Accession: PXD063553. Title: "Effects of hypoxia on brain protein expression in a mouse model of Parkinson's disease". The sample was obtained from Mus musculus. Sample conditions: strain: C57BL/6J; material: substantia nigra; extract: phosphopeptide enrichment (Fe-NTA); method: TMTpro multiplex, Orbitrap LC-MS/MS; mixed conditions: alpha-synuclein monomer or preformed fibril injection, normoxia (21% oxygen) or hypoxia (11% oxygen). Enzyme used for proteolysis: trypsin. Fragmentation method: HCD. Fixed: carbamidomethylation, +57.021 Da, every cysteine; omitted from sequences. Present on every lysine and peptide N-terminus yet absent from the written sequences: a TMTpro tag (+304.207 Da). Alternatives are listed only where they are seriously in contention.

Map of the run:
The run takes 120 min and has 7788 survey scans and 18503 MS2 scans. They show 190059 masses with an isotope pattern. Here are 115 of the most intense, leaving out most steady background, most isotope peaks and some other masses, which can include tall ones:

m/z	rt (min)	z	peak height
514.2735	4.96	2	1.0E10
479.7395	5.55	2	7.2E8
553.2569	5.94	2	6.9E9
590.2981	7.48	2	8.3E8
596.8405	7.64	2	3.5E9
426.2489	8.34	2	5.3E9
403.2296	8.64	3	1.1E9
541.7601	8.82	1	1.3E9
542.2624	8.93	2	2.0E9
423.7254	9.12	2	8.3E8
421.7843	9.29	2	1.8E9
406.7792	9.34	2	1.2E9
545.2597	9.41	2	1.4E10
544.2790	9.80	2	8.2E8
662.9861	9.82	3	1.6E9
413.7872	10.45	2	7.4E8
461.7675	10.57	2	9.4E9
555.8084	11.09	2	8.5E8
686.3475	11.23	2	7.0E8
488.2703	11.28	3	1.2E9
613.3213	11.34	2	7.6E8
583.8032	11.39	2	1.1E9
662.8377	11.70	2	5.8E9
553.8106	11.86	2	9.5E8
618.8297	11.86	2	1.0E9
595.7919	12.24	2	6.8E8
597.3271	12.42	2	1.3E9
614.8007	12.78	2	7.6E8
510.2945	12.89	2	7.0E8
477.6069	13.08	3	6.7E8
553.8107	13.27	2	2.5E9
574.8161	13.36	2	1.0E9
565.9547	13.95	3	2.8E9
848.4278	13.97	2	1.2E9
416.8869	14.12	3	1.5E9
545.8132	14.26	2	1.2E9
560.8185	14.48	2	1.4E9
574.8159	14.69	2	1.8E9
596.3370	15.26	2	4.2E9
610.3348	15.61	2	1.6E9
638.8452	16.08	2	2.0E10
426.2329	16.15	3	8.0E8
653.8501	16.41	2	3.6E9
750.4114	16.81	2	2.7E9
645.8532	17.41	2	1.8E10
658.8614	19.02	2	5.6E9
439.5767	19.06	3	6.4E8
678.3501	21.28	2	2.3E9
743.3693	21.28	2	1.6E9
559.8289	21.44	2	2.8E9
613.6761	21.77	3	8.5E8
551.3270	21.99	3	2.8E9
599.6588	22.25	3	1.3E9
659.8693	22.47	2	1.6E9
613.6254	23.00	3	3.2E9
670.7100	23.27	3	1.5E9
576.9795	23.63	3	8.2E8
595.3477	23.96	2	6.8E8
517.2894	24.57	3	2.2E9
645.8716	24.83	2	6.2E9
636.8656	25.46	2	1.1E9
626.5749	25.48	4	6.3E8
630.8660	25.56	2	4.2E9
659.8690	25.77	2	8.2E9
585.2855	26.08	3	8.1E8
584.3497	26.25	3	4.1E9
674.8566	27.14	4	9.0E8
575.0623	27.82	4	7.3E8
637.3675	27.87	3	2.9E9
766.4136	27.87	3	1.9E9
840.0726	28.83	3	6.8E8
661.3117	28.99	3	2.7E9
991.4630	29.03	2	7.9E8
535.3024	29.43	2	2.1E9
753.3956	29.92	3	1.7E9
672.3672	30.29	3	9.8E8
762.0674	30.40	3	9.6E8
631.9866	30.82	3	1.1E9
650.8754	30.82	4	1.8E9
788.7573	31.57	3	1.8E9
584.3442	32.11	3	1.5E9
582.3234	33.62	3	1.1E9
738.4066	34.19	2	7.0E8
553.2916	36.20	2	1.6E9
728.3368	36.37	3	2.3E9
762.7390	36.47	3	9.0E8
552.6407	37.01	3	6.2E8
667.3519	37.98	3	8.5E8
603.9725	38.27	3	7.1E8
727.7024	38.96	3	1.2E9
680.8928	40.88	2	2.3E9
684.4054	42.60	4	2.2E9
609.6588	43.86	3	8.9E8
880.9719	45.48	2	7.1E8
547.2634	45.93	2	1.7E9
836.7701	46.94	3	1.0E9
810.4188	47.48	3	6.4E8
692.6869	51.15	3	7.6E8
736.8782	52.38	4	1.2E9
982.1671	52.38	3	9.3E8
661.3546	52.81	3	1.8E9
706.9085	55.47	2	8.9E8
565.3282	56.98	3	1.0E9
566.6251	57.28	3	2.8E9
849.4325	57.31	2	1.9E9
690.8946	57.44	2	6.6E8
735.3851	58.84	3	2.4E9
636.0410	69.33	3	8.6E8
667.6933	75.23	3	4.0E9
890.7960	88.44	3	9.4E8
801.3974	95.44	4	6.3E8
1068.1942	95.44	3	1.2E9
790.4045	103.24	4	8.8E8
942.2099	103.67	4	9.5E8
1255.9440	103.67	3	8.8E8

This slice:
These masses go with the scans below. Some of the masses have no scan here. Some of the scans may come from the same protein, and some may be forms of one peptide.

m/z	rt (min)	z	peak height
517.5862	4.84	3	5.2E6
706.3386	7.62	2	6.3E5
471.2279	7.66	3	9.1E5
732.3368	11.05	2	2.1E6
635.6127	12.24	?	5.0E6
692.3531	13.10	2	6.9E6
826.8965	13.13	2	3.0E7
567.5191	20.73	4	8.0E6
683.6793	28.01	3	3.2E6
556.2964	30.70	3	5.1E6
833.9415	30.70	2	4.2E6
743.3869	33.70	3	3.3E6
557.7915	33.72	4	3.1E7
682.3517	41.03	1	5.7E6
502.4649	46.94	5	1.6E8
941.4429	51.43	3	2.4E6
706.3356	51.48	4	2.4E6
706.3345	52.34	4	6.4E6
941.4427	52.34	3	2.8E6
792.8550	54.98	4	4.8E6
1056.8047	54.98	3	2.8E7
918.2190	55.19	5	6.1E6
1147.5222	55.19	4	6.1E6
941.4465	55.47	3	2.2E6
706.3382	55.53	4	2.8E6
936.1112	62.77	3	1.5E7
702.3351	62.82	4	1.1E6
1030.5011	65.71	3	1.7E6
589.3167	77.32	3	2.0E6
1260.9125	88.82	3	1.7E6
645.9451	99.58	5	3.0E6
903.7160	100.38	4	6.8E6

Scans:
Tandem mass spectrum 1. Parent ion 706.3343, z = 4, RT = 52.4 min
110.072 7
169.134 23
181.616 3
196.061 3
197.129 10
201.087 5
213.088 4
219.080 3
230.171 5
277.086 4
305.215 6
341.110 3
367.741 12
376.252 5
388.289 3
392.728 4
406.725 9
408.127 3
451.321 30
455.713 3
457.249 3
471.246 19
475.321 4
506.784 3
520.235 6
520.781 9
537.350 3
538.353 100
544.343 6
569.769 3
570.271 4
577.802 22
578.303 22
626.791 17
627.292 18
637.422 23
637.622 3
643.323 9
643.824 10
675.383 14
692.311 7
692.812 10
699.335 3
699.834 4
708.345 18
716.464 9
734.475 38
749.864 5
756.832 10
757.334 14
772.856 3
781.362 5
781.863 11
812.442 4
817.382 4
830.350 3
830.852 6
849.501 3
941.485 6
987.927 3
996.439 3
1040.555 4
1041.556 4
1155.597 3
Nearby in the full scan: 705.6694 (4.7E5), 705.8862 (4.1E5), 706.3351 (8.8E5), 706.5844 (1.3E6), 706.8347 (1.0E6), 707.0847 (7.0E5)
Assignments: 451.321: y(1) +K; 538.353: y(2) +S; 637.422: y(3) +V; 734.475: y(4) +P; 367.741: y(4)^2; 849.501: y(5) +D; 376.252: b(1) +A; 475.321: b(2) +V; 455.713: b(5)^2 +S[Phospho]MH; 520.235: b(6)^2 +E; 569.769: b(7)^2 +V; 626.791: b(8)^2 +N; 692.311: b(9)^2 +M; 756.832: b(10)^2 +E; 830.350: b(11)^2 +M[Oxidation]; 716.464: y(4)-H2O; 544.343: b(3)-H3PO4; 675.383: b(4)-H3PO4; 812.442: b(5)-H3PO4; 406.725: b(5)-H3PO4^2; 941.485: b(6)-H3PO4; 471.246: b(6)-H3PO4^2; 1040.555: b(7)-H3PO4; 520.781: b(7)-H3PO4^2; 577.802: b(8)-H3PO4^2; 643.323: b(9)-H3PO4^2; 781.362: b(11)-H3PO4^2; 169.134: internal PV-CO; 197.129: internal PV; 201.087: internal AE; 213.088: internal DP; 219.080: internal M[Oxidation]A; 277.086: internal EM[Oxidation]; 408.127: internal MEM[Oxidation]; 110.072: Imm-H; 305.215: whole tag; 570.271: b(7)^2 iso1; 578.303: b(8)-H3PO4^2 iso1; 627.292: b(8)^2 iso1; 643.824: b(9)-H3PO4^2 iso1; 692.812: b(9)^2 iso1; 757.334: b(10)^2 iso1; 1041.556: b(7)-H3PO4 iso1
Top candidate: AVS[Phospho]MHEVNMEM[Oxidation]AENDPVSK
Certainty: secure

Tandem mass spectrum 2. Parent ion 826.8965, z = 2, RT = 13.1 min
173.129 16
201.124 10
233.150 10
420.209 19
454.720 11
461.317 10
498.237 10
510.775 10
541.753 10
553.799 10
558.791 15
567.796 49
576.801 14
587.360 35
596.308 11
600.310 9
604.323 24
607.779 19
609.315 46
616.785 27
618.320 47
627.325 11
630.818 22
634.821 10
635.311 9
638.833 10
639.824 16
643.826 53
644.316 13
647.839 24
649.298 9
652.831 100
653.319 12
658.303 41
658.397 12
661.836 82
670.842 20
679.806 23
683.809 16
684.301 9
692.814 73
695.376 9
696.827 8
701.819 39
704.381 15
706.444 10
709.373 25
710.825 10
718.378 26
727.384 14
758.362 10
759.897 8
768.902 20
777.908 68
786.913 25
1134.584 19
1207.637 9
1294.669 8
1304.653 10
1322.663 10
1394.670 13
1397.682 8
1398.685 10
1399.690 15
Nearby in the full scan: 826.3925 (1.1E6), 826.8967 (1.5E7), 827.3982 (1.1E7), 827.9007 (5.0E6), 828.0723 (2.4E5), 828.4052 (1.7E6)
Assignments: 233.150: y(2) +LT; 461.317: b(1) +R; 616.785: b(9)^2; 710.825: b(11)^2 +TS; 587.360: b(3)-H2O; 658.397: b(4)-H2O; 510.775: b(8)-H3PO4^2; 1134.584: b(9)-H3PO4; 567.796: b(9)-H3PO4^2; 607.779: b(9)-H2O^2; 618.320: b(10)-H3PO4^2; 658.303: b(10)-H2O^2; 1322.663: b(11)-H3PO4; 661.836: b(11)-H3PO4^2; 701.819: b(11)-H2O^2; 718.378: b(12)-H3PO4^2; 758.362: b(12)-H2O^2; 777.908: precursor-H3PO4^2
Top candidate: RGSATSSS[Phospho]NTSLT
Certainty: outside chance
Other candidates: RGSATSS[Phospho]SNTSLT (outside chance); RGSATS[Phospho]SSNTSLT (outside chance); RGS[Phospho]ATSSSNTSLT (outside chance)
Same sequence; the site is what is uncertain.

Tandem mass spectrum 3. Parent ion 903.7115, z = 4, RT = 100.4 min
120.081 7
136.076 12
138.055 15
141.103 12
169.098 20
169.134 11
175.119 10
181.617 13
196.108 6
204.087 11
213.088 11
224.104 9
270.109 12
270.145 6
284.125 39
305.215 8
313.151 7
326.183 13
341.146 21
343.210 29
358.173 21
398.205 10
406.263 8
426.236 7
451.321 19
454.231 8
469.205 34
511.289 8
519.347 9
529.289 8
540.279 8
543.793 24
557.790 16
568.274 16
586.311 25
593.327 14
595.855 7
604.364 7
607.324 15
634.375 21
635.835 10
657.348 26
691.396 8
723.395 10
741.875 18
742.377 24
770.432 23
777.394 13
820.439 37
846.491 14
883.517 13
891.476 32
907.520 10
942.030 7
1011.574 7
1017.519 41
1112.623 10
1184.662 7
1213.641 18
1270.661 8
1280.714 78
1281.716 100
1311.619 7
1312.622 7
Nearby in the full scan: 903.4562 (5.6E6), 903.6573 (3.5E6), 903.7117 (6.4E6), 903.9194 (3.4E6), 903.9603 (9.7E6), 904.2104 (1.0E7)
Assignments: 175.119: y(1) +R; 343.210: y(3) +PA; 529.289: y(4) +W; 586.311: y(5) +G; 657.348: y(6) +A; 770.432: y(7) +L; 883.517: y(8) +L; 1011.574: y(9) +Q; 1112.623: y(10) +T; 1280.714: y(12) +PA; 406.263: b(1) +T; 519.347: b(2) +L; 634.375: b(3) +D; 691.396: b(4) +G; 820.439: b(5) +E; 891.476: b(6) +A; 1311.619: b(10); 326.183: y(3)-NH3; 1017.519: b(8)-H3PO4; 1213.641: b(10)-H3PO4; 1270.661: b(11)-H3PO4; 270.109: internal GPD; 270.145: internal PAT; 284.125: internal PDA; 341.146: internal GPDA; 398.205: internal PATQ; 469.205: internal PADGQ; 511.289: internal PATQL; 568.274: internal PADGQV; 305.215: whole tag; 1281.716: y(12) iso1; 1312.622: b(10) iso1
Top candidate: TLDGEAGS[Phospho]PVGPDALPADGQVPATQLLAGWPAR
Certainty: secure

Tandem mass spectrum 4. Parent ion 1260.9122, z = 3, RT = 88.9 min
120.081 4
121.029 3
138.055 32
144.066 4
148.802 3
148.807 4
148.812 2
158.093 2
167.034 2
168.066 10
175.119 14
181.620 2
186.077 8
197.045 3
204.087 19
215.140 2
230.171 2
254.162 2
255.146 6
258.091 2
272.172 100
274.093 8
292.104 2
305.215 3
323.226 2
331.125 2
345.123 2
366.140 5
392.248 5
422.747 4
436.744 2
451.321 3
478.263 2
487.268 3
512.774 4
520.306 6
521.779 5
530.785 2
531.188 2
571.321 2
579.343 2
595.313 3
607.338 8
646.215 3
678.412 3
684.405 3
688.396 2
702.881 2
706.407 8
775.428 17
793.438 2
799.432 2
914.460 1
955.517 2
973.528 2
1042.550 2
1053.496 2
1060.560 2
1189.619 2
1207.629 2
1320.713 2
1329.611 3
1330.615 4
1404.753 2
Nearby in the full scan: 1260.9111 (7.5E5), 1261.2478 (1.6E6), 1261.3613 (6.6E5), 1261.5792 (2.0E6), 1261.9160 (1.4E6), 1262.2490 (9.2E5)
Assignments: 175.119: y(1) +R; 272.172: y(2) +P; 571.321: y(5) +LAD; 684.405: y(6) +L; 799.432: y(7) +D; 914.460: y(8) +D; 1329.611: y(12); 392.248: b(1) +S; 520.306: b(2) +Q; 607.338: b(3) +S; 706.407: b(4) +V; 158.093: y(1)-NH3; 254.162: y(2)-H2O; 255.146: y(2)-NH3; 688.396: b(4)-H2O; 775.428: b(5)-H3PO4; 973.528: b(7)-H3PO4; 1053.496: b(7)-H2O; 1060.560: b(8)-H3PO4; 1207.629: b(9)-H3PO4; 1320.713: b(10)-H3PO4; 579.343: a(3); 678.412: a(4); 215.140: internal LT; 258.091: internal PC; 331.125: internal SNE; 345.123: internal SPC; 531.188: internal PCSAD; 646.215: internal PCSADD; 120.081: Imm-F; 305.215: whole tag; 1330.615: y(12) iso1
Top candidate: SQSVS[Phospho]PTSFLTISNEGSEESPCSADDLLADPR
Certainty: probable
Other candidates: SQSVSPT[Phospho]SFLTISNEGSEESPCSADDLLADPR (outside chance)
Same sequence; the site is what is uncertain.

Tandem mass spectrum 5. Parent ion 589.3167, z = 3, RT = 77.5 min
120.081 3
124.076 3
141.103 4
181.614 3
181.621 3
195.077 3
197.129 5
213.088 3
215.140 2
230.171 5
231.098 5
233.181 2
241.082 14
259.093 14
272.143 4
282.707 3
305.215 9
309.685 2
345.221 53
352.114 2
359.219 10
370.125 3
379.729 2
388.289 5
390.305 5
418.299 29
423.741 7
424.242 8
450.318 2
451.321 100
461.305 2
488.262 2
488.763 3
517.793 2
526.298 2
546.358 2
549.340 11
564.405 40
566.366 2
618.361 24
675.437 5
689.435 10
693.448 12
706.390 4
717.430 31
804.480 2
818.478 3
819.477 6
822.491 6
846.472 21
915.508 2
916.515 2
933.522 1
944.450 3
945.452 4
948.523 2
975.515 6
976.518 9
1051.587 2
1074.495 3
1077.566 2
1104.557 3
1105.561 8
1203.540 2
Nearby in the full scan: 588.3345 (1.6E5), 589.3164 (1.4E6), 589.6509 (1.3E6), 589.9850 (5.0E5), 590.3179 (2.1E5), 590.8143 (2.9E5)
Assignments: 451.321: y(1) +K; 564.405: y(2) +L; 282.707: y(2)^2; 693.448: y(3) +E; 822.491: y(4) +E; 418.299: b(1) +L; 549.340: b(2) +M; 944.450: b(5) +S[Phospho]VE; 675.437: y(3)-H2O; 804.480: y(4)-H2O; 933.522: y(5)-H2O; 618.361: b(3)-H3PO4; 717.430: b(4)-H3PO4; 846.472: b(5)-H3PO4; 975.515: b(6)-H3PO4; 1104.557: b(7)-H3PO4; 390.305: a(1); 231.098: internal EE-CO; 241.082: internal EE-H2O; 259.093: internal EE; 305.215: whole tag
Top candidate: LMS[Phospho]VEEELK
Certainty: secure

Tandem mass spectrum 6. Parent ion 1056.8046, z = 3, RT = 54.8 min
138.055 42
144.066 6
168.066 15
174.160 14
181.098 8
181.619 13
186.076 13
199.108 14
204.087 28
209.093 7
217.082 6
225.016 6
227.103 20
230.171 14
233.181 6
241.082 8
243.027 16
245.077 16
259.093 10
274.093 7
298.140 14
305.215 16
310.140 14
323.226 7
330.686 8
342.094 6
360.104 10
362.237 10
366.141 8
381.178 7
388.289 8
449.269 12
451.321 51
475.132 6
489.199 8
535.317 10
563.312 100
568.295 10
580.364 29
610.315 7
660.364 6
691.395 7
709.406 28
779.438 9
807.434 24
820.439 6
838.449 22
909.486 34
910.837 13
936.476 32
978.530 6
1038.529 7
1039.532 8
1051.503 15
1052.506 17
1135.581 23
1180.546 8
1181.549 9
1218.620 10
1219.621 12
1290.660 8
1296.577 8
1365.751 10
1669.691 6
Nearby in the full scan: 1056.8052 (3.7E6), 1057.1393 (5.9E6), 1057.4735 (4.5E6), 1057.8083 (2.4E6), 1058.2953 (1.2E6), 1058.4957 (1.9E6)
Assignments: 451.321: y(1) +K; 580.364: y(2) +E; 709.406: y(3) +E; 838.449: y(4) +E; 909.486: y(5) +A; 1038.529: y(6) +E; 1135.581: y(7) +P; 568.295: y(7)^2; 362.237: b(1) +G; 449.269: b(2) +S; 563.312: b(3) +N; 660.364: b(4) +P; 807.434: b(5) +F; 936.476: b(6) +E; 1051.503: b(7) +D; 1180.546: b(8) +E; 691.395: y(3)-H2O; 820.439: y(4)-H2O; 1218.620: y(8)-H3PO4; 535.317: a(3); 779.438: a(5); 199.108: internal PE-CO; 209.093: internal PE-H2O; 217.082: internal ED-CO; 227.103: internal PE; 241.082: internal EE-H2O; 245.077: internal ED; 259.093: internal EE; 298.140: internal PEA; 342.094: internal DED-H2O; 360.104: internal DED; 366.141: internal LAT[Phospho]; 475.132: internal DEDD; 489.199: internal PFED; 305.215: whole tag; 1039.532: y(6) iso1; 1052.506: b(7) iso1; 1181.549: b(8) iso1; 1219.621: y(8)-H3PO4 iso1
Top candidate: GSNPFEDEDDEELAT[Phospho]PEAEEEK
Certainty: secure

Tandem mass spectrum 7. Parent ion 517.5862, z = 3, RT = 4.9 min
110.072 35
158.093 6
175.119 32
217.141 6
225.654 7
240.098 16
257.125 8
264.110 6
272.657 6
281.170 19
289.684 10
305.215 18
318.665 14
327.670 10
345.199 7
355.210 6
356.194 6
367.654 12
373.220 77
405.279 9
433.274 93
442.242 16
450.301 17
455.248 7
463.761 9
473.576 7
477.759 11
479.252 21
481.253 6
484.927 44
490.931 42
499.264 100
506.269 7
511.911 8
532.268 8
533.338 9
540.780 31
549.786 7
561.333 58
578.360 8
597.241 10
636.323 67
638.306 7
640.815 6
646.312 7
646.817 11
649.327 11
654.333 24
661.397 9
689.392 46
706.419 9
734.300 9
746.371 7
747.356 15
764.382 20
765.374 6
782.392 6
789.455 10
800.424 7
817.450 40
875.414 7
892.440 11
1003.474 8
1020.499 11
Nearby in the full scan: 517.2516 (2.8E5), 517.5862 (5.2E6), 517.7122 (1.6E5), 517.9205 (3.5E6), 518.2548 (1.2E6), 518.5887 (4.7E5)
Assignments: 175.119: y(1) +R; 373.220: y(3) +PT; 597.241: y(5) +GS[Phospho]; 734.300: y(6) +H; 367.654: y(6)^2; 433.274: b(1) +Q; 561.333: b(2) +Q; 689.392: b(3) +Q; 817.450: b(4) +Q; 477.759: b(5)^2 +H; 506.269: b(6)^2 +G; 158.093: y(1)-NH3; 355.210: y(3)-H2O; 356.194: y(3)-NH3; 442.242: y(4)-H3PO4; 499.264: y(5)-H3PO4; 636.323: y(6)-H3PO4; 318.665: y(6)-H3PO4^2; 764.382: y(7)-H3PO4; 892.440: y(8)-H3PO4; 1020.499: y(9)-H3PO4; 800.424: b(4)-NH3; 540.780: b(7)-H3PO4^2; 405.279: a(1); 533.338: a(2); 661.397: a(3); 789.455: a(4); 484.927: precursor-H3PO4^3; 511.911: precursor-NH3^3; 257.125: internal QQ; 110.072: Imm-H; 305.215: whole tag
Top candidate: QQQQHGS[Phospho]PTR
Certainty: secure

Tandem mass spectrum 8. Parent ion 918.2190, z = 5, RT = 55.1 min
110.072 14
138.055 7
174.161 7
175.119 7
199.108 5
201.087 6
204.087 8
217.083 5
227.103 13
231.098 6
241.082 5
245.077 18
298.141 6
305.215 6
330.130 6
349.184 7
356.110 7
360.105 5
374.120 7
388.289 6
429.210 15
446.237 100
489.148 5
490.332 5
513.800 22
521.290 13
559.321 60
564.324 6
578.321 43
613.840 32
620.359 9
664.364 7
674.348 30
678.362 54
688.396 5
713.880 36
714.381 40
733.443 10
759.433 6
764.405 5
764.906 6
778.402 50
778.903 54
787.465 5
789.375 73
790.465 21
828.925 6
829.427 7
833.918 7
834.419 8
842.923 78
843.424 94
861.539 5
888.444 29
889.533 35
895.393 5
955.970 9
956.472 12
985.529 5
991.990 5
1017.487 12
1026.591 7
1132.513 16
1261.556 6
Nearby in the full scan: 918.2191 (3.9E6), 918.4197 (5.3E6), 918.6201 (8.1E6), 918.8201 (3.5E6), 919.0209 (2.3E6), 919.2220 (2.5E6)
Assignments: 175.119: y(1) +R; 349.184: y(3) +SS; 446.237: y(4) +P; 559.321: y(5) +L; 674.348: y(6) +D; 789.375: y(7) +D; 888.444: y(8) +V; 1017.487: y(9) +E; 1132.513: y(10) +D; 1261.556: y(11) +E; 521.290: b(2) +TD; 620.359: b(3) +V; 733.443: b(4) +L; 790.465: b(5) +G; 889.533: b(6) +V; 1026.591: b(7) +H; 513.800: b(7)^2; 578.321: b(8)^2 +E; 613.840: b(9)^2 +A; 678.362: b(10)^2 +E; 713.880: b(11)^2 +A; 778.402: b(12)^2 +E; 842.923: b(13)^2 +E; 955.970: b(15)^2 +PE; 429.210: y(4)-NH3; 833.918: b(13)-H2O^2; 861.539: a(6); 199.108: internal EP-CO; 201.087: internal EA; 217.083: internal ED-CO; 227.103: internal EP; 245.077: internal ED; 298.141: internal PEA; 330.130: internal EAE; 356.110: internal DEE-H2O; 360.105: internal EDD; 374.120: internal DEE; 489.148: internal EDDE; 490.332: internal GK; 787.465: internal PEAGK; 110.072: Imm-H; 305.215: whole tag; 714.381: b(11)^2 iso1; 778.903: b(12)^2 iso1; 834.419: b(13)-H2O^2 iso1; 843.424: b(13)^2 iso1; 956.472: b(15)^2 iso1
Top candidate: TDVLGVHEAEAEEPEAGKS[Phospho]EAEDDEEDEVDDLPSSR
Certainty: secure

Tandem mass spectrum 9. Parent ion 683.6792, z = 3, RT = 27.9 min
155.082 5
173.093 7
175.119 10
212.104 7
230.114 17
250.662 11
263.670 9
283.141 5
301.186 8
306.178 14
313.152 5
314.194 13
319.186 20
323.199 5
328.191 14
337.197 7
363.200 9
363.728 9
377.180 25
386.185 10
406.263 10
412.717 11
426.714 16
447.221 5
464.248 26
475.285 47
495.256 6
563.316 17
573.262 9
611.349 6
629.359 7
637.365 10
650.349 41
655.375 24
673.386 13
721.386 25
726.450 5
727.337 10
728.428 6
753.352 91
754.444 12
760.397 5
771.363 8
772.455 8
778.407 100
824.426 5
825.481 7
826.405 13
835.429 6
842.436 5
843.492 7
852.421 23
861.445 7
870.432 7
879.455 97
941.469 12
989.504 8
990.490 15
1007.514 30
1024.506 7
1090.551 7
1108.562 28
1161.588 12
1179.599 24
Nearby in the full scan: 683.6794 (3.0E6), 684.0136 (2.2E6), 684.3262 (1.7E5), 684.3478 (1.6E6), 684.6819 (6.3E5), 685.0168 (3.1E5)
Assignments: 175.119: y(1) +R; 363.200: y(3) +ST; 464.248: y(4) +T; 563.316: y(5) +V; 650.349: y(6) +S; 721.386: y(7) +A; 778.407: y(8) +G; 879.455: y(9) +T; 1007.514: y(10) +Q; 1108.562: y(11) +T; 1179.599: y(12) +A; 406.263: b(1) +T; 573.262: b(2) +S[Phospho]; 771.363: b(4) +PT; 870.432: b(5) +V; 941.469: b(6) +A; 447.221: y(4)-NH3; 760.397: y(8)-H2O; 861.445: y(9)-H2O; 989.504: y(10)-H2O; 990.490: y(10)-NH3; 495.256: y(10)-H2O^2; 1090.551: y(11)-H2O; 1161.588: y(12)-H2O; 475.285: b(2)-H3PO4; 673.386: b(4)-H3PO4; 753.352: b(4)-H2O; 772.455: b(5)-H3PO4; 852.421: b(5)-H2O; 843.492: b(6)-H3PO4; 1024.506: b(7)-H2O; 842.436: a(5); 155.082: internal AT-H2O; 173.093: internal AT; 212.104: internal TQ-H2O; 230.114: internal TQ
Top candidate: TS[Phospho]PTVATQTGASVTSTR
Certainty: secure

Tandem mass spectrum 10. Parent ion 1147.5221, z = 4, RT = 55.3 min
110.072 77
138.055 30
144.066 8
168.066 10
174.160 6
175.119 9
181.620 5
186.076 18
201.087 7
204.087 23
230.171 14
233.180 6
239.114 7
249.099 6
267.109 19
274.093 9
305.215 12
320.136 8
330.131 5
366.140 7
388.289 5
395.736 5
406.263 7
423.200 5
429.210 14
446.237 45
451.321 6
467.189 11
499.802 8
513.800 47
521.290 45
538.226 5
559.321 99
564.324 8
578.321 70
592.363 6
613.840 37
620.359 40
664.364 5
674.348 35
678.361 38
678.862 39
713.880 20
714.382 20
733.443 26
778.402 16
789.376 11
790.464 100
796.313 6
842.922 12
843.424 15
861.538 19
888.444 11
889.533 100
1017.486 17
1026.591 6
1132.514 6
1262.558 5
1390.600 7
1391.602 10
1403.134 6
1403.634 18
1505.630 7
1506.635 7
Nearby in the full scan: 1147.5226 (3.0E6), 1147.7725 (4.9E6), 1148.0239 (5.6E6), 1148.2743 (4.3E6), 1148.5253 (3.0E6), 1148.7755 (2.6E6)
Same neutral mass as scan 8, in a different charge state and at about the same time. Shared peaks include that scan's y(1), y(4), y(5), y(6), y(7), y(8), y(9) and y(10).
Assignments: 175.119: y(1) +R; 446.237: y(4) +PSS; 559.321: y(5) +L; 674.348: y(6) +D; 789.376: y(7) +D; 888.444: y(8) +V; 1017.486: y(9) +E; 1132.514: y(10) +D; 1390.600: y(12) +EE; 1505.630: y(13) +D; 406.263: b(1) +T; 521.290: b(2) +D; 620.359: b(3) +V; 733.443: b(4) +L; 790.464: b(5) +G; 889.533: b(6) +V; 1026.591: b(7) +H; 513.800: b(7)^2; 578.321: b(8)^2 +E; 613.840: b(9)^2 +A; 678.361: b(10)^2 +E; 713.880: b(11)^2 +A; 778.402: b(12)^2 +E; 842.922: b(13)^2 +E; 429.210: y(4)-NH3; 1403.134: y(23)-H3PO4^2; 592.363: a(3); 861.538: a(6); 201.087: internal EA; 239.114: internal HE-CO; 249.099: internal HE-H2O; 267.109: internal HE; 330.131: internal EAE; 423.200: internal GVHE; 467.189: internal HEAE; 110.072: Imm-H; 305.215: whole tag; 678.862: b(10)^2 iso1; 714.382: b(11)^2 iso1; 843.424: b(13)^2 iso1; 1391.602: y(12) iso1; 1403.634: y(23)-H3PO4^2 iso1; 1506.635: y(13) iso1
Top candidate: TDVLGVHEAEAEEPEAGKS[Phospho]EAEDDEEDEVDDLPSSR
Certainty: secure

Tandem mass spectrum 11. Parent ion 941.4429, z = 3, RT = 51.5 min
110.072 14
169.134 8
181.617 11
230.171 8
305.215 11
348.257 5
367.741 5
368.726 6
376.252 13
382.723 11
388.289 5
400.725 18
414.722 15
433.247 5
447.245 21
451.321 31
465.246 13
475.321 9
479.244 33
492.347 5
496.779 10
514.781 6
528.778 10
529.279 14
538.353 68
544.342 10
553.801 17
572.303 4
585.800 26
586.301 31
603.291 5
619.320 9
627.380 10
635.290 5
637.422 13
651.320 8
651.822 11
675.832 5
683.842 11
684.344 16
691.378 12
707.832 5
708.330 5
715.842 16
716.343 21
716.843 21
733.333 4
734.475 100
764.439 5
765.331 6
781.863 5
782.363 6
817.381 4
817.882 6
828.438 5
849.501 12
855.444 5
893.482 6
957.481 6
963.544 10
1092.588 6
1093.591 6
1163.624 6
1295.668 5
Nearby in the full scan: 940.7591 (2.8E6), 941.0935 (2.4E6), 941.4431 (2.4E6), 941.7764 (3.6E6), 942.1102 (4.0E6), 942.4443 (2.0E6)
The same neutral mass as scan 1, at another charge. A modification may sit on another residue here, which would move the fragments between the two sites. Shared peaks include scan 1's b(1), b(2), y(1), y(2), y(3), y(4), y(4)^2 and y(5).
Assignments: 451.321: y(1) +K; 538.353: y(2) +S; 637.422: y(3) +V; 734.475: y(4) +P; 367.741: y(4)^2; 849.501: y(5) +D; 963.544: y(6) +N; 1092.588: y(7) +E; 1163.624: y(8) +A; 376.252: b(1) +A; 475.321: b(2) +V; 544.342: b(3)-H3PO4; 691.378: b(4)-H3PO4; 828.438: b(5)-H3PO4; 414.722: b(5)-H3PO4^2; 957.481: b(6)-H3PO4; 479.244: b(6)-H3PO4^2; 528.778: b(7)-H3PO4^2; 585.800: b(8)-H3PO4^2; 651.320: b(9)-H3PO4^2; 715.842: b(10)-H3PO4^2; 348.257: a(1); 110.072: Imm-H; 305.215: whole tag; 586.301: b(8)-H3PO4^2 iso1; 651.822: b(9)-H3PO4^2 iso1; 716.343: b(10)-H3PO4^2 iso1; 716.843: b(10)-H3PO4^2 iso2; 1093.591: y(7) iso1
Top candidate: AVS[Phospho]M[Oxidation]HEVNMEMAENDPVSK
Certainty: secure

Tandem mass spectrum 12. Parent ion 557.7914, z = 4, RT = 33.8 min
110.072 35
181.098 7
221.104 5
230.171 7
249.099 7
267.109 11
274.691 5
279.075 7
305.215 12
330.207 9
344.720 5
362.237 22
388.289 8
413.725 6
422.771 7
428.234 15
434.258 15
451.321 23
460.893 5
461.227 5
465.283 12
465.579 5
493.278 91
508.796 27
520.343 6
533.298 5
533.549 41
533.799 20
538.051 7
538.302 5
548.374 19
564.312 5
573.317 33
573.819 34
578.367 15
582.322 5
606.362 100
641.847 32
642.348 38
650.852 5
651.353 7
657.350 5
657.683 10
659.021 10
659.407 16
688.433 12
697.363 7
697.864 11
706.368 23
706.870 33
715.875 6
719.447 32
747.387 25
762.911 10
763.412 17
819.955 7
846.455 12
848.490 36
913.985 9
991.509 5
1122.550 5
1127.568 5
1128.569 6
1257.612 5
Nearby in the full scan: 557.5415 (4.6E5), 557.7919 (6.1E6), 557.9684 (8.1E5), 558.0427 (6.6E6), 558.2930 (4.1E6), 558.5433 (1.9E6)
Assignments: 451.321: y(1) +K; 460.893: y(9)^3; 362.237: b(1) +G; 493.278: b(2) +M; 606.362: b(3) +I; 719.447: b(4) +I; 848.490: b(5) +E; 520.343: y(2)-H3PO4; 688.433: y(4)-H3PO4; 344.720: y(4)-H3PO4^2; 422.771: y(5)-H3PO4^2; 508.796: y(7)-H3PO4^2; 573.317: y(8)-H3PO4^2; 641.847: y(9)-H3PO4^2; 706.368: y(10)-H3PO4^2; 762.911: y(11)-H3PO4^2; 465.283: a(2); 578.367: a(3); 533.298: precursor-H3PO4^4; 249.099: internal EH-H2O; 267.109: internal EH; 110.072: Imm-H; 305.215: whole tag; 461.227: y(9)^3 iso1; 573.819: y(8)-H3PO4^2 iso1; 642.348: y(9)-H3PO4^2 iso1; 706.870: y(10)-H3PO4^2 iso1; 763.412: y(11)-H3PO4^2 iso1
Top candidate: GMIIEHEGDRPAS[Phospho]K
Certainty: secure

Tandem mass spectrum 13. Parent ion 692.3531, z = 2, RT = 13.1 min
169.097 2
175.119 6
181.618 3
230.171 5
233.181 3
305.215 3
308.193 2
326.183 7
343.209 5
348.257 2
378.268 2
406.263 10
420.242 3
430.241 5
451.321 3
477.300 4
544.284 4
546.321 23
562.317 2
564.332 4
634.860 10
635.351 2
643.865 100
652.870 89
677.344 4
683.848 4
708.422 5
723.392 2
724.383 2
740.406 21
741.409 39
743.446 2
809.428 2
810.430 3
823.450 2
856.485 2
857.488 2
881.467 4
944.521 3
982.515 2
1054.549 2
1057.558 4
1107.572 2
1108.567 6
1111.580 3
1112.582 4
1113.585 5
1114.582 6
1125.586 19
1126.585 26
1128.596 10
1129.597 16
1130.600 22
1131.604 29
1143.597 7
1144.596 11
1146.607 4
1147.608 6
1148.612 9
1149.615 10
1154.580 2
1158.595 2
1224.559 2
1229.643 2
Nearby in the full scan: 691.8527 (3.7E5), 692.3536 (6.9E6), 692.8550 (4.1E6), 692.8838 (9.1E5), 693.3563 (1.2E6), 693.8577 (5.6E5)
Assignments: 175.119: y(1) +R; 343.209: y(3) +PA; 430.241: y(4) +S; 544.284: y(5) +N; 740.406: y(7) +PV; 406.263: b(1) +T; 477.300: b(2) +A; 326.183: y(3)-NH3; 809.428: y(8)-H3PO4; 546.321: b(3)-H3PO4; 856.485: b(6)-H3PO4; 378.268: a(1); 305.215: whole tag
Top candidate: TAS[Phospho]PVNSPAR
Certainty: secure

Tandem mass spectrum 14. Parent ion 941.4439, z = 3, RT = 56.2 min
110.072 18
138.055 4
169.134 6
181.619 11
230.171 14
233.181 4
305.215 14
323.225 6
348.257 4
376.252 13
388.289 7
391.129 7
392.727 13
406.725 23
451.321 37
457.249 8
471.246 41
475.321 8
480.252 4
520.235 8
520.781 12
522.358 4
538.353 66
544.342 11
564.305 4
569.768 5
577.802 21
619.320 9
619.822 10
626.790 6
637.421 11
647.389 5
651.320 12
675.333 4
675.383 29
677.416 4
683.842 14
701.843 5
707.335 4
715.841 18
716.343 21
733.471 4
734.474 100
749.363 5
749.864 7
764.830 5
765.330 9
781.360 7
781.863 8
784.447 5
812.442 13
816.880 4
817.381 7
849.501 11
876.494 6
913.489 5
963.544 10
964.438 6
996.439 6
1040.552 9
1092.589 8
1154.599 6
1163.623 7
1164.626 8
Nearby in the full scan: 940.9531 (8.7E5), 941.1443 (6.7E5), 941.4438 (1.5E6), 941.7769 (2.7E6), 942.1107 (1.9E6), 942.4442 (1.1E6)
Same neutral mass as scan 1, in a different charge state, but 4 min later. A modification may sit on another residue here, which would move the fragments between the two sites. Shared peaks include that scan's b(6)^2, b(7)^2, b(8)^2, y(1), y(2), y(3), y(4) and y(5).
Assignments: 451.321: y(1) +K; 538.353: y(2) +S; 637.421: y(3) +V; 734.474: y(4) +P; 849.501: y(5) +D; 963.544: y(6) +N; 1092.589: y(7) +E; 1163.623: y(8) +A; 376.252: b(1) +A; 475.321: b(2) +V; 520.235: b(6)^2; 569.768: b(7)^2 +V; 626.790: b(8)^2 +N; 764.830: b(10)^2 +M[Oxidation]E; 544.342: b(3)-H3PO4; 675.383: b(4)-H3PO4; 812.442: b(5)-H3PO4; 406.725: b(5)-H3PO4^2; 471.246: b(6)-H3PO4^2; 1040.552: b(7)-H3PO4; 520.781: b(7)-H3PO4^2; 1154.599: b(8)-H3PO4; 577.802: b(8)-H3PO4^2; 651.320: b(9)-H3PO4^2; 715.841: b(10)-H3PO4^2; 781.360: b(11)-H3PO4^2; 816.880: b(12)-H3PO4^2; 348.257: a(1); 391.129: internal NM[Oxidation]E; 110.072: Imm-H; 305.215: whole tag; 716.343: b(10)-H3PO4^2 iso1; 781.863: b(11)-H3PO4^2 iso1; 817.381: b(12)-H3PO4^2 iso1; 1164.626: y(8) iso1
Top candidate: AVS[Phospho]MHEVNM[Oxidation]EMAENDPVSK
Certainty: secure

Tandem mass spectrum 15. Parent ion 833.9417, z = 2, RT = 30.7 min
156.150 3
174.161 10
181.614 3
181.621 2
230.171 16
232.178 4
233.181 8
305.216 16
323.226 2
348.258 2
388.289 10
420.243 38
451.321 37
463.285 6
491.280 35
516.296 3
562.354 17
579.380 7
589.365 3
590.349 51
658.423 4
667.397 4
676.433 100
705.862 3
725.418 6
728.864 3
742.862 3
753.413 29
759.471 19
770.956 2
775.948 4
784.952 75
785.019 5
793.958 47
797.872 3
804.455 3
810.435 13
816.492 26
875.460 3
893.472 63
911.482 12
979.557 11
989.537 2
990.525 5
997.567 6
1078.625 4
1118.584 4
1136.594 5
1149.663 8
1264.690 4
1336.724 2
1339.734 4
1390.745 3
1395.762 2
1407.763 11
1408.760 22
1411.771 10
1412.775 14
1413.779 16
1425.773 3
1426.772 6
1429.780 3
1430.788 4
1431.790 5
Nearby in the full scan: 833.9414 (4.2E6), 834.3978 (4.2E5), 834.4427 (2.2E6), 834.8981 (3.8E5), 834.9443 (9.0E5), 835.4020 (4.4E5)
Assignments: 451.321: y(1) +K; 579.380: y(2) +Q; 676.433: y(3) +P; 420.243: b(1) +D; 491.280: b(2) +A; 590.349: b(3) +V; 753.413: b(4) +Y; 810.435: b(5) +G; 658.423: y(3)-H2O; 759.471: y(4)-H3PO4; 816.492: y(5)-H3PO4; 979.557: y(6)-H3PO4; 1078.625: y(7)-H3PO4; 1149.663: y(8)-H3PO4; 893.472: b(6)-H3PO4; 990.525: b(7)-H3PO4; 1118.584: b(8)-H3PO4; 463.285: a(2); 562.354: a(3); 725.418: a(4); 784.952: precursor-H3PO4^2; 305.216: whole tag
Top candidate: DAVYGT[Phospho]PQK
Certainty: secure

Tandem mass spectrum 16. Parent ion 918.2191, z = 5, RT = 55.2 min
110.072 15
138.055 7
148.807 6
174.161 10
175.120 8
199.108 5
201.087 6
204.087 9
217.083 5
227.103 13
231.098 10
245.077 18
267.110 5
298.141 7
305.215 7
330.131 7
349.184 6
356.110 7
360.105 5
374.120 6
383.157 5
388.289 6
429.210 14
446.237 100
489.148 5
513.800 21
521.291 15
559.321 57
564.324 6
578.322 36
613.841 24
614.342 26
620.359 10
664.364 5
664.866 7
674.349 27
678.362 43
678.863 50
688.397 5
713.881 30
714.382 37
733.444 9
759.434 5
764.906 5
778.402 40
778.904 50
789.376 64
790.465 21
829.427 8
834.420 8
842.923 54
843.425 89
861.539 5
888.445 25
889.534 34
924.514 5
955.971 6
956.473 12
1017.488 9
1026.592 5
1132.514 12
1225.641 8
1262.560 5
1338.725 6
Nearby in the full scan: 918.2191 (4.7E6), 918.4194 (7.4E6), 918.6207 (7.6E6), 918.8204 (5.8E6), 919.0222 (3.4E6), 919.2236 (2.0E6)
Same neutral mass as scan 10, in a different charge state and at about the same time. Recurring here: that scan's y(1), y(4), y(5), y(6), y(7), y(8), y(9) and y(10).
Assignments: 175.120: y(1) +R; 349.184: y(3) +SS; 446.237: y(4) +P; 559.321: y(5) +L; 674.349: y(6) +D; 789.376: y(7) +D; 888.445: y(8) +V; 1017.488: y(9) +E; 1132.514: y(10) +D; 521.291: b(2) +TD; 620.359: b(3) +V; 733.444: b(4) +L; 790.465: b(5) +G; 889.534: b(6) +V; 1026.592: b(7) +H; 513.800: b(7)^2; 578.322: b(8)^2 +E; 613.841: b(9)^2 +A; 678.362: b(10)^2 +E; 713.881: b(11)^2 +A; 778.402: b(12)^2 +E; 842.923: b(13)^2 +E; 955.971: b(15)^2 +PE; 429.210: y(4)-NH3; 861.539: a(6); 199.108: internal EP-CO; 201.087: internal EA; 217.083: internal ED-CO; 227.103: internal EP; 245.077: internal ED; 267.110: internal HE; 298.141: internal PEA; 330.131: internal EAE; 356.110: internal DEE-H2O; 360.105: internal EDD; 374.120: internal DEE; 489.148: internal EDDE; 110.072: Imm-H; 305.215: whole tag; 614.342: b(9)^2 iso1; 678.863: b(10)^2 iso1; 714.382: b(11)^2 iso1; 778.904: b(12)^2 iso1; 843.425: b(13)^2 iso1; 956.473: b(15)^2 iso1
Top candidate: TDVLGVHEAEAEEPEAGKS[Phospho]EAEDDEEDEVDDLPSSR
Certainty: secure

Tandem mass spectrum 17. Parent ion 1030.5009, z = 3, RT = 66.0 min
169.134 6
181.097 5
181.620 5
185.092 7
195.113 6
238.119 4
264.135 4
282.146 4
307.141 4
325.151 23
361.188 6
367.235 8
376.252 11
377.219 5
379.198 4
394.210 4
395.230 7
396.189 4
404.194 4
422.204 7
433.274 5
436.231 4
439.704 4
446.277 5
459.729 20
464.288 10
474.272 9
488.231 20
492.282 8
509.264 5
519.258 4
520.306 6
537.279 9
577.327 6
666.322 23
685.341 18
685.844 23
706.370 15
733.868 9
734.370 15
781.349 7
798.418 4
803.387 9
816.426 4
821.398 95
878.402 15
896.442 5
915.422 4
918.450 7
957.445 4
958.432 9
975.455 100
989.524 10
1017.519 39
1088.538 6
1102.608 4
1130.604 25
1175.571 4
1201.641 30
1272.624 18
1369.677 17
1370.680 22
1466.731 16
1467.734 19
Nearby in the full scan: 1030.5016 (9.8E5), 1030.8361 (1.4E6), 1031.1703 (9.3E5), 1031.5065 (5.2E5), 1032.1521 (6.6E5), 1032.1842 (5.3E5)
Assignments: 436.231: y(4); 537.279: y(5) +T; 666.322: y(6) +E; 781.349: y(7) +D; 878.402: y(8) +P; 439.704: y(8)^2; 975.455: y(9) +P; 488.231: y(9)^2; 1088.538: y(10) +I; 1175.571: y(11) +S; 1272.624: y(12) +P; 1369.677: y(13) +P; 685.341: y(13)^2; 1466.731: y(14) +P; 733.868: y(14)^2; 376.252: b(1) +A; 433.274: b(2) +G; 520.306: b(3) +S; 577.327: b(4) +G; 706.370: b(5) +E; 821.398: b(6) +D; 918.450: b(7) +P; 1017.519: b(8) +V; 1130.604: b(9) +L; 1201.641: b(10) +A; 325.151: y(6)-NH3^2; 957.445: y(9)-H2O; 958.432: y(9)-NH3; 803.387: b(6)-H2O; 989.524: a(8); 1102.608: a(9); 185.092: internal PS; 195.113: internal PP; 264.135: internal PPS-H2O; 282.146: internal PPS; 379.198: internal PPPS; 395.230: internal PPSI; 492.282: internal PPPSI; 685.844: y(13)^2 iso1; 734.370: y(14)^2 iso1; 1370.680: y(13) iso1; 1467.734: y(14) iso1
Top candidate: AGSGEDPVLAPSGT[Phospho]PPPSIPPDETFGGR
Certainty: favoured
Other candidates: AGSGEDPVLAPS[Phospho]GTPPPSIPPDETFGGR (outside chance)
Same sequence; the site is what is uncertain.

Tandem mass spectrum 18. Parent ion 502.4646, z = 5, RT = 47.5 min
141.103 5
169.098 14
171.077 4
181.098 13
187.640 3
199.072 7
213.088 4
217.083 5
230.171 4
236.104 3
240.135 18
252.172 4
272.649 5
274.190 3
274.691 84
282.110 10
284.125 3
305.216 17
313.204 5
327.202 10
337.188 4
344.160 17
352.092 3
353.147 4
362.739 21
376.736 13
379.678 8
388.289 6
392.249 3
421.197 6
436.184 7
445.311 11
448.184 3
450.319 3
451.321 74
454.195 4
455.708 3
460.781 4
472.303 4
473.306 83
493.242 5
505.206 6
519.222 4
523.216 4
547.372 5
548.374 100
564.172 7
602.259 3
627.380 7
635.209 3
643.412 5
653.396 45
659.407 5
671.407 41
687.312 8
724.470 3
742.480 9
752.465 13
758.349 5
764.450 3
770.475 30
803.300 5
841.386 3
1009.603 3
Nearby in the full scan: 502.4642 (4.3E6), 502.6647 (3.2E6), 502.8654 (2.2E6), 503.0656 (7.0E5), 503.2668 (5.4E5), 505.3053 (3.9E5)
Assignments: no ion series assigned
Top candidate: unknown

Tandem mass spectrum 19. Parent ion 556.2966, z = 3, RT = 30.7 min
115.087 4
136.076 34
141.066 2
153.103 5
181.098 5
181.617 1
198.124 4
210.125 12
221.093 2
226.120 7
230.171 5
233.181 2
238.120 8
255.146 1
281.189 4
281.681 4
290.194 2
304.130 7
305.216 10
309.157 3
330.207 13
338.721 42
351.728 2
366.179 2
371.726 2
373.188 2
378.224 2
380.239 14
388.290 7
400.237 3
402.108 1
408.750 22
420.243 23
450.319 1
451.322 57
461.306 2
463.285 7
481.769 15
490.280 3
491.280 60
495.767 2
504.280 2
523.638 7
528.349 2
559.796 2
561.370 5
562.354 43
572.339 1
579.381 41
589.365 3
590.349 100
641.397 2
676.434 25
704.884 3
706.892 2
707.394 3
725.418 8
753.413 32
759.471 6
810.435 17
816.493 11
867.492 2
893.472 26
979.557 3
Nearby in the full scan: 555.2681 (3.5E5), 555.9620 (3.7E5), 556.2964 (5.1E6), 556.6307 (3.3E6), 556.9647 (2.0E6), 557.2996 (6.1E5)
The same neutral mass as scan 15, in a different charge state and at about the same time. The peaks in common include that scan's b(1), b(2), b(3), b(4), b(5), y(1), y(2) and y(3).
Assignments: 451.322: y(1) +K; 579.381: y(2) +Q; 290.194: y(2)^2; 676.434: y(3) +P; 338.721: y(3)^2; 420.243: b(1) +D; 491.280: b(2) +A; 590.349: b(3) +V; 753.413: b(4) +Y; 810.435: b(5) +G; 561.370: y(2)-H2O; 281.681: y(2)-NH3^2; 330.207: y(3)-NH3^2; 759.471: y(4)-H3PO4; 380.239: y(4)-H3PO4^2; 816.493: y(5)-H3PO4; 408.750: y(5)-H3PO4^2; 979.557: y(6)-H3PO4; 490.280: y(6)-H3PO4^2; 572.339: b(3)-H2O; 893.472: b(6)-H3PO4; 463.285: a(2); 562.354: a(3); 725.418: a(4); 523.638: precursor-H3PO4^3; 198.124: internal PQ-CO; 221.093: internal YG; 226.120: internal PQ; 402.108: internal YGT[Phospho]; 136.076: Imm-Y; 305.216: whole tag
Top candidate: DAVYGT[Phospho]PQK
Certainty: secure

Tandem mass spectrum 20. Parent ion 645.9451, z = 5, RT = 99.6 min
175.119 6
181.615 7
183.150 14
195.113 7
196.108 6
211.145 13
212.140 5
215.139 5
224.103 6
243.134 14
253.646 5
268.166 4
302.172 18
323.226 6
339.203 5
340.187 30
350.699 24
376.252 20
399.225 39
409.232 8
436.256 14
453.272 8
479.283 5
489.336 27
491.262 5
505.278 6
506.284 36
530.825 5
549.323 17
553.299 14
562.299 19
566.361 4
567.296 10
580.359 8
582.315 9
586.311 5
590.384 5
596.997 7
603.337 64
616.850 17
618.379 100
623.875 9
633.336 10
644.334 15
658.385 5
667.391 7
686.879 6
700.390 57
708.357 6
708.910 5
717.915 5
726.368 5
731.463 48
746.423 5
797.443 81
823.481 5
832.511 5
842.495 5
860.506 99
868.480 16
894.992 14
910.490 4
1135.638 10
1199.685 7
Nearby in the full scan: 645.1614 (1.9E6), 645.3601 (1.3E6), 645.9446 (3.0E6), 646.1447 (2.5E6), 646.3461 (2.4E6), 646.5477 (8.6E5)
Assignments: 175.119: y(1) +R; 409.232: y(3) +PH; 506.284: y(4) +P; 253.646: y(4)^2; 603.337: y(5) +P; 302.172: y(5)^2; 700.390: y(6) +P; 350.699: y(6)^2; 797.443: y(7) +P; 399.225: y(7)^2; 868.480: y(8) +A; 1135.638: y(11) +PGL; 616.850: y(12)^2 +P; 376.252: b(1) +A; 489.336: b(2) +L; 618.379: b(3) +E; 731.463: b(4) +L; 860.506: b(5) +E; 1199.685: b(8) +PLE; 586.311: y(5)-NH3; 842.495: b(5)-H2O; 590.384: a(3); 832.511: a(5); 183.150: internal PL-CO; 195.113: internal PP; 211.145: internal PL; 215.139: internal LE-CO; 243.134: internal LE; 268.166: internal PGL; 339.203: internal PGLA; 340.187: internal LEP; 436.256: internal PPGLA; 453.272: internal LEPL; 582.315: internal PLELE
Top candidate: ALELEPLELEGSLAGS[Phospho]PPGLAPPPPPHR
Certainty: favoured
Other candidates: ALELEPLELEGS[Phospho]LAGSPPGLAPPPPPHR (outside chance)
Same sequence; the site is what is uncertain.

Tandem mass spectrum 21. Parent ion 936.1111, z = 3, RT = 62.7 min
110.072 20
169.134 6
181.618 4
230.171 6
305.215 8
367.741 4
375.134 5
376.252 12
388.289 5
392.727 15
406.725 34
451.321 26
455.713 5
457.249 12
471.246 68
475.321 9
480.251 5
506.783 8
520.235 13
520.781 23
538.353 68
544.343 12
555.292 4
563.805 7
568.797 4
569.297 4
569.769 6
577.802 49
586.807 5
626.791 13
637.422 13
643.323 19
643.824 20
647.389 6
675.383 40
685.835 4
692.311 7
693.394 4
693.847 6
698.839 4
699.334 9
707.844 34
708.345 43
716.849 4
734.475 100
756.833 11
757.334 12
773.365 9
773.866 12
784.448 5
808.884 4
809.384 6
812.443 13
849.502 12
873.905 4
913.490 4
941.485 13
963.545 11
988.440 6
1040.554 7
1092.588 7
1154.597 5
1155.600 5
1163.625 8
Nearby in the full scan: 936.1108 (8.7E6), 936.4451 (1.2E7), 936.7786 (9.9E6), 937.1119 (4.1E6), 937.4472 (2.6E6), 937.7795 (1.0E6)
Relative to scan 11, this peptide measures about 16.00 Da lighter. The peaks in common include that scan's y(2), y(3), y(4), y(4)^2, y(5), y(6), y(7) and y(8).
Assignments: 451.321: y(1) +K; 538.353: y(2) +S; 637.422: y(3) +V; 734.475: y(4) +P; 367.741: y(4)^2; 849.502: y(5) +D; 963.545: y(6) +N; 1092.588: y(7) +E; 1163.625: y(8) +A; 376.252: b(1) +A; 475.321: b(2) +V; 773.365: b(4) +S[Phospho]M; 455.713: b(5)^2 +H; 520.235: b(6)^2 +E; 569.769: b(7)^2 +V; 626.791: b(8)^2 +N; 692.311: b(9)^2 +M; 756.833: b(10)^2 +E; 544.343: b(3)-H3PO4; 675.383: b(4)-H3PO4; 812.443: b(5)-H3PO4; 406.725: b(5)-H3PO4^2; 941.485: b(6)-H3PO4; 471.246: b(6)-H3PO4^2; 1040.554: b(7)-H3PO4; 520.781: b(7)-H3PO4^2; 1154.597: b(8)-H3PO4; 577.802: b(8)-H3PO4^2; 643.323: b(9)-H3PO4^2; 707.844: b(10)-H3PO4^2; 808.884: b(12)-H3PO4^2; 375.134: internal NME; 110.072: Imm-H; 305.215: whole tag; 643.824: b(9)-H3PO4^2 iso1; 708.345: b(10)-H3PO4^2 iso1; 757.334: b(10)^2 iso1; 809.384: b(12)-H3PO4^2 iso1; 1155.600: b(8)-H3PO4 iso1
Top candidate: AVS[Phospho]MHEVNMEMAENDPVSK
Certainty: secure

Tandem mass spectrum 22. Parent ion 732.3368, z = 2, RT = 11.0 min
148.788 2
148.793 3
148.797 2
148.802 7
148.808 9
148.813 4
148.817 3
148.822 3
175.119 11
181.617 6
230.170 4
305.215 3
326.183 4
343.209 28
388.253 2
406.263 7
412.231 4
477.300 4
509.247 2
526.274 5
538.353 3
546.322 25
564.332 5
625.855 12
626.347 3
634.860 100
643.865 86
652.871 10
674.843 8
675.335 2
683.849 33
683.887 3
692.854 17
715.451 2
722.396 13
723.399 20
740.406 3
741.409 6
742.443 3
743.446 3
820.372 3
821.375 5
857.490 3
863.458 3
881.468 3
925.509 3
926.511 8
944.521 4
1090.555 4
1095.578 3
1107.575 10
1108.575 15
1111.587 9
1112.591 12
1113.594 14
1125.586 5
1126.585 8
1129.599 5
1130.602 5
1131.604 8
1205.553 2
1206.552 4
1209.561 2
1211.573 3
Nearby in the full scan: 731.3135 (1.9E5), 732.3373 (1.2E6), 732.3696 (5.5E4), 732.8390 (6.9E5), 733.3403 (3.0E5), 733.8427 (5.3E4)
Relative to scan 13, this peptide measures about 79.97 Da heavier. Shared peaks include that scan's b(1), b(2), y(1) and y(3). Moved by the same mass: that scan's y(7) to 820.372.
Assignments: 175.119: y(1) +R; 343.209: y(3) +PA; 820.372: y(7); 406.263: b(1) +T; 477.300: b(2) +A; 326.183: y(3)-NH3; 412.231: y(4)-H3PO4; 526.274: y(5)-H3PO4; 722.396: y(7)-H3PO4; 546.322: b(3)-H3PO4; 742.443: b(5)-H3PO4; 305.215: whole tag
Top candidate: TAS[Phospho]PVNS[Phospho]PAR
Certainty: secure

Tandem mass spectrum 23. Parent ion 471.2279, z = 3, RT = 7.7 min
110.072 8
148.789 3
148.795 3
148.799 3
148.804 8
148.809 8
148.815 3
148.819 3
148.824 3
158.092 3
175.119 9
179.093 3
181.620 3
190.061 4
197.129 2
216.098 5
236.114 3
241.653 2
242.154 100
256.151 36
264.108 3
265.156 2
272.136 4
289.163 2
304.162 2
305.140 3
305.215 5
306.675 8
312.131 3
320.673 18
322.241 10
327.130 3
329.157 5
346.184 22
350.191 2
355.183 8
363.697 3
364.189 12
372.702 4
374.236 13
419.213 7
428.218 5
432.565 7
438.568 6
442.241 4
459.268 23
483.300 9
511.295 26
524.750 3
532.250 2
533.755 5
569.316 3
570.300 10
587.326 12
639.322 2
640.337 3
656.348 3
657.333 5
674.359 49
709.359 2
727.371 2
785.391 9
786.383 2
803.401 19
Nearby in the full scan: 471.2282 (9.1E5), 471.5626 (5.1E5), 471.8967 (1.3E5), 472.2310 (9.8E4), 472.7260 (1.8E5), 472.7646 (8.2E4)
Assignments: 175.119: y(1) +R; 289.163: y(2) +N; 346.184: y(3) +G; 459.268: y(4) +L; 587.326: y(5) +Q; 674.359: y(6) +S; 803.401: y(7) +E; 305.140: b(2)^2 +S[Phospho]H; 158.092: y(1)-NH3; 272.136: y(2)-NH3; 329.157: y(3)-NH3; 442.241: y(4)-NH3; 570.300: y(5)-NH3; 656.348: y(6)-H2O; 657.333: y(6)-NH3; 785.391: y(7)-H2O; 511.295: b(2)-H3PO4; 256.151: b(2)-H3PO4^2; 640.337: b(3)-H3PO4; 320.673: b(3)-H3PO4^2; 727.371: b(4)-H3PO4; 364.189: b(4)-H3PO4^2; 428.218: b(5)-H3PO4^2; 438.568: precursor-H3PO4^3; 216.098: internal SQ; 110.072: Imm-H; 305.215: whole tag
Top candidate: S[Phospho]HESQLGNR
Certainty: secure

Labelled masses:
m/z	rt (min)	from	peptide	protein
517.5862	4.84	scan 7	QQQQHGS[Phospho]PTR	Fam117b
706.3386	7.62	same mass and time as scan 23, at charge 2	S[Phospho]HESQLGNR	Ksr1
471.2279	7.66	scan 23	S[Phospho]HESQLGNR	Ksr1
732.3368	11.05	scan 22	TAS[Phospho]PVNS[Phospho]PAR	Fsd1
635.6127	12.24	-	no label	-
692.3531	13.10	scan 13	TAS[Phospho]PVNSPAR	Fsd1
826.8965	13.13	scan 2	RGSATSSS[Phospho]NTSLT (site uncertain)	Fsd1
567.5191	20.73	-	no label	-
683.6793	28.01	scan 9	TS[Phospho]PTVATQTGASVTSTR	Fam117b
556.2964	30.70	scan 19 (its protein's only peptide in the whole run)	DAVYGT[Phospho]PQK	Slc44a2 (or a close relative) (rests on one peptide)
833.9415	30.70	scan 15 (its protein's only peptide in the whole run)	DAVYGT[Phospho]PQK	Slc44a2 (or a close relative) (rests on one peptide)
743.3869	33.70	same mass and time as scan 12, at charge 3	GMIIEHEGDRPAS[Phospho]K	Slc8a1
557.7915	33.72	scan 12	GMIIEHEGDRPAS[Phospho]K	Slc8a1
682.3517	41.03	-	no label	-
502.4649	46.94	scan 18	no label	-
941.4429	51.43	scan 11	AVS[Phospho]M[Oxidation]HEVNMEMAENDPVSK	Slc8a1
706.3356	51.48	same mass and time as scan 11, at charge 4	AVS[Phospho]M[Oxidation]HEVNMEMAENDPVSK	Slc8a1
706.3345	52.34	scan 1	AVS[Phospho]MHEVNMEM[Oxidation]AENDPVSK	Slc8a1
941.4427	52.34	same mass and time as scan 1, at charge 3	AVS[Phospho]MHEVNMEM[Oxidation]AENDPVSK	Slc8a1
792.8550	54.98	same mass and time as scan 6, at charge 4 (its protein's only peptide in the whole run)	GSNPFEDEDDEELAT[Phospho]PEAEEEK	Exoc8 (rests on one peptide)
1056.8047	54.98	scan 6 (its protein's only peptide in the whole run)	GSNPFEDEDDEELAT[Phospho]PEAEEEK	Exoc8 (rests on one peptide)
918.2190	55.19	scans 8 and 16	TDVLGVHEAEAEEPEAGKS[Phospho]EAEDDEEDEVDDLPSSR	Ksr1
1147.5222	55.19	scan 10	TDVLGVHEAEAEEPEAGKS[Phospho]EAEDDEEDEVDDLPSSR	Ksr1
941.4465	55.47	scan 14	AVS[Phospho]MHEVNM[Oxidation]EMAENDPVSK	Slc8a1
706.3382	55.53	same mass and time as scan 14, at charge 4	AVS[Phospho]MHEVNM[Oxidation]EMAENDPVSK	Slc8a1
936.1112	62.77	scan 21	AVS[Phospho]MHEVNMEMAENDPVSK	Slc8a1
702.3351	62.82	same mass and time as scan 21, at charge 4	AVS[Phospho]MHEVNMEMAENDPVSK	Slc8a1
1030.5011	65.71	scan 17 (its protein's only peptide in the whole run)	AGSGEDPVLAPSGT[Phospho]PPPSIPPDETFGGR (site uncertain)	Pelp1 (rests on one peptide)
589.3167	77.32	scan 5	LMS[Phospho]VEEELK	Dab2ip
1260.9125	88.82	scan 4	SQSVS[Phospho]PTSFLTISNEGSEESPCSADDLLADPR (site uncertain)	Fam117b
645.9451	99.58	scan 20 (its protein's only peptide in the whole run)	ALELEPLELEGSLAGS[Phospho]PPGLAPPPPPHR (site uncertain)	Prr7 (rests on one peptide)
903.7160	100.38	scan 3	TLDGEAGS[Phospho]PVGPDALPADGQVPATQLLAGWPAR	Dab2ip

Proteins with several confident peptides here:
- Scans 1, 11, 12, 14 and 21: 2 peptides of Sodium/calcium exchanger 1 (Slc8a1, P70414). These scans cover residues 270-283 and 387-405 of its 970 residues.
- Scans 2, 13 and 22: 2 peptides of Fibronectin type III and SPRY domain-containing protein 1 (Fsd1, Q7TPM6). These scans cover residues 311-320 and 484-496 of its 496 residues.
- Scans 3 and 5: 2 peptides of Disabled homolog 2-interacting protein (Dab2ip, Q3UHC7). These scans cover residues 756-788 and 1106-1114 of its 1189 residues.
- Scans 4, 7 and 9: 3 peptides of Protein FAM117B (Fam117b, Q3U3E2). These scans cover residues 45-54, 101-117 and 405-436 of its 584 residues.
- Scans 8, 10, 16 and 23: 2 peptides of Kinase suppressor of Ras 1 (Ksr1, Q61097). These scans cover residues 297-305 and 500-535 of its 873 residues.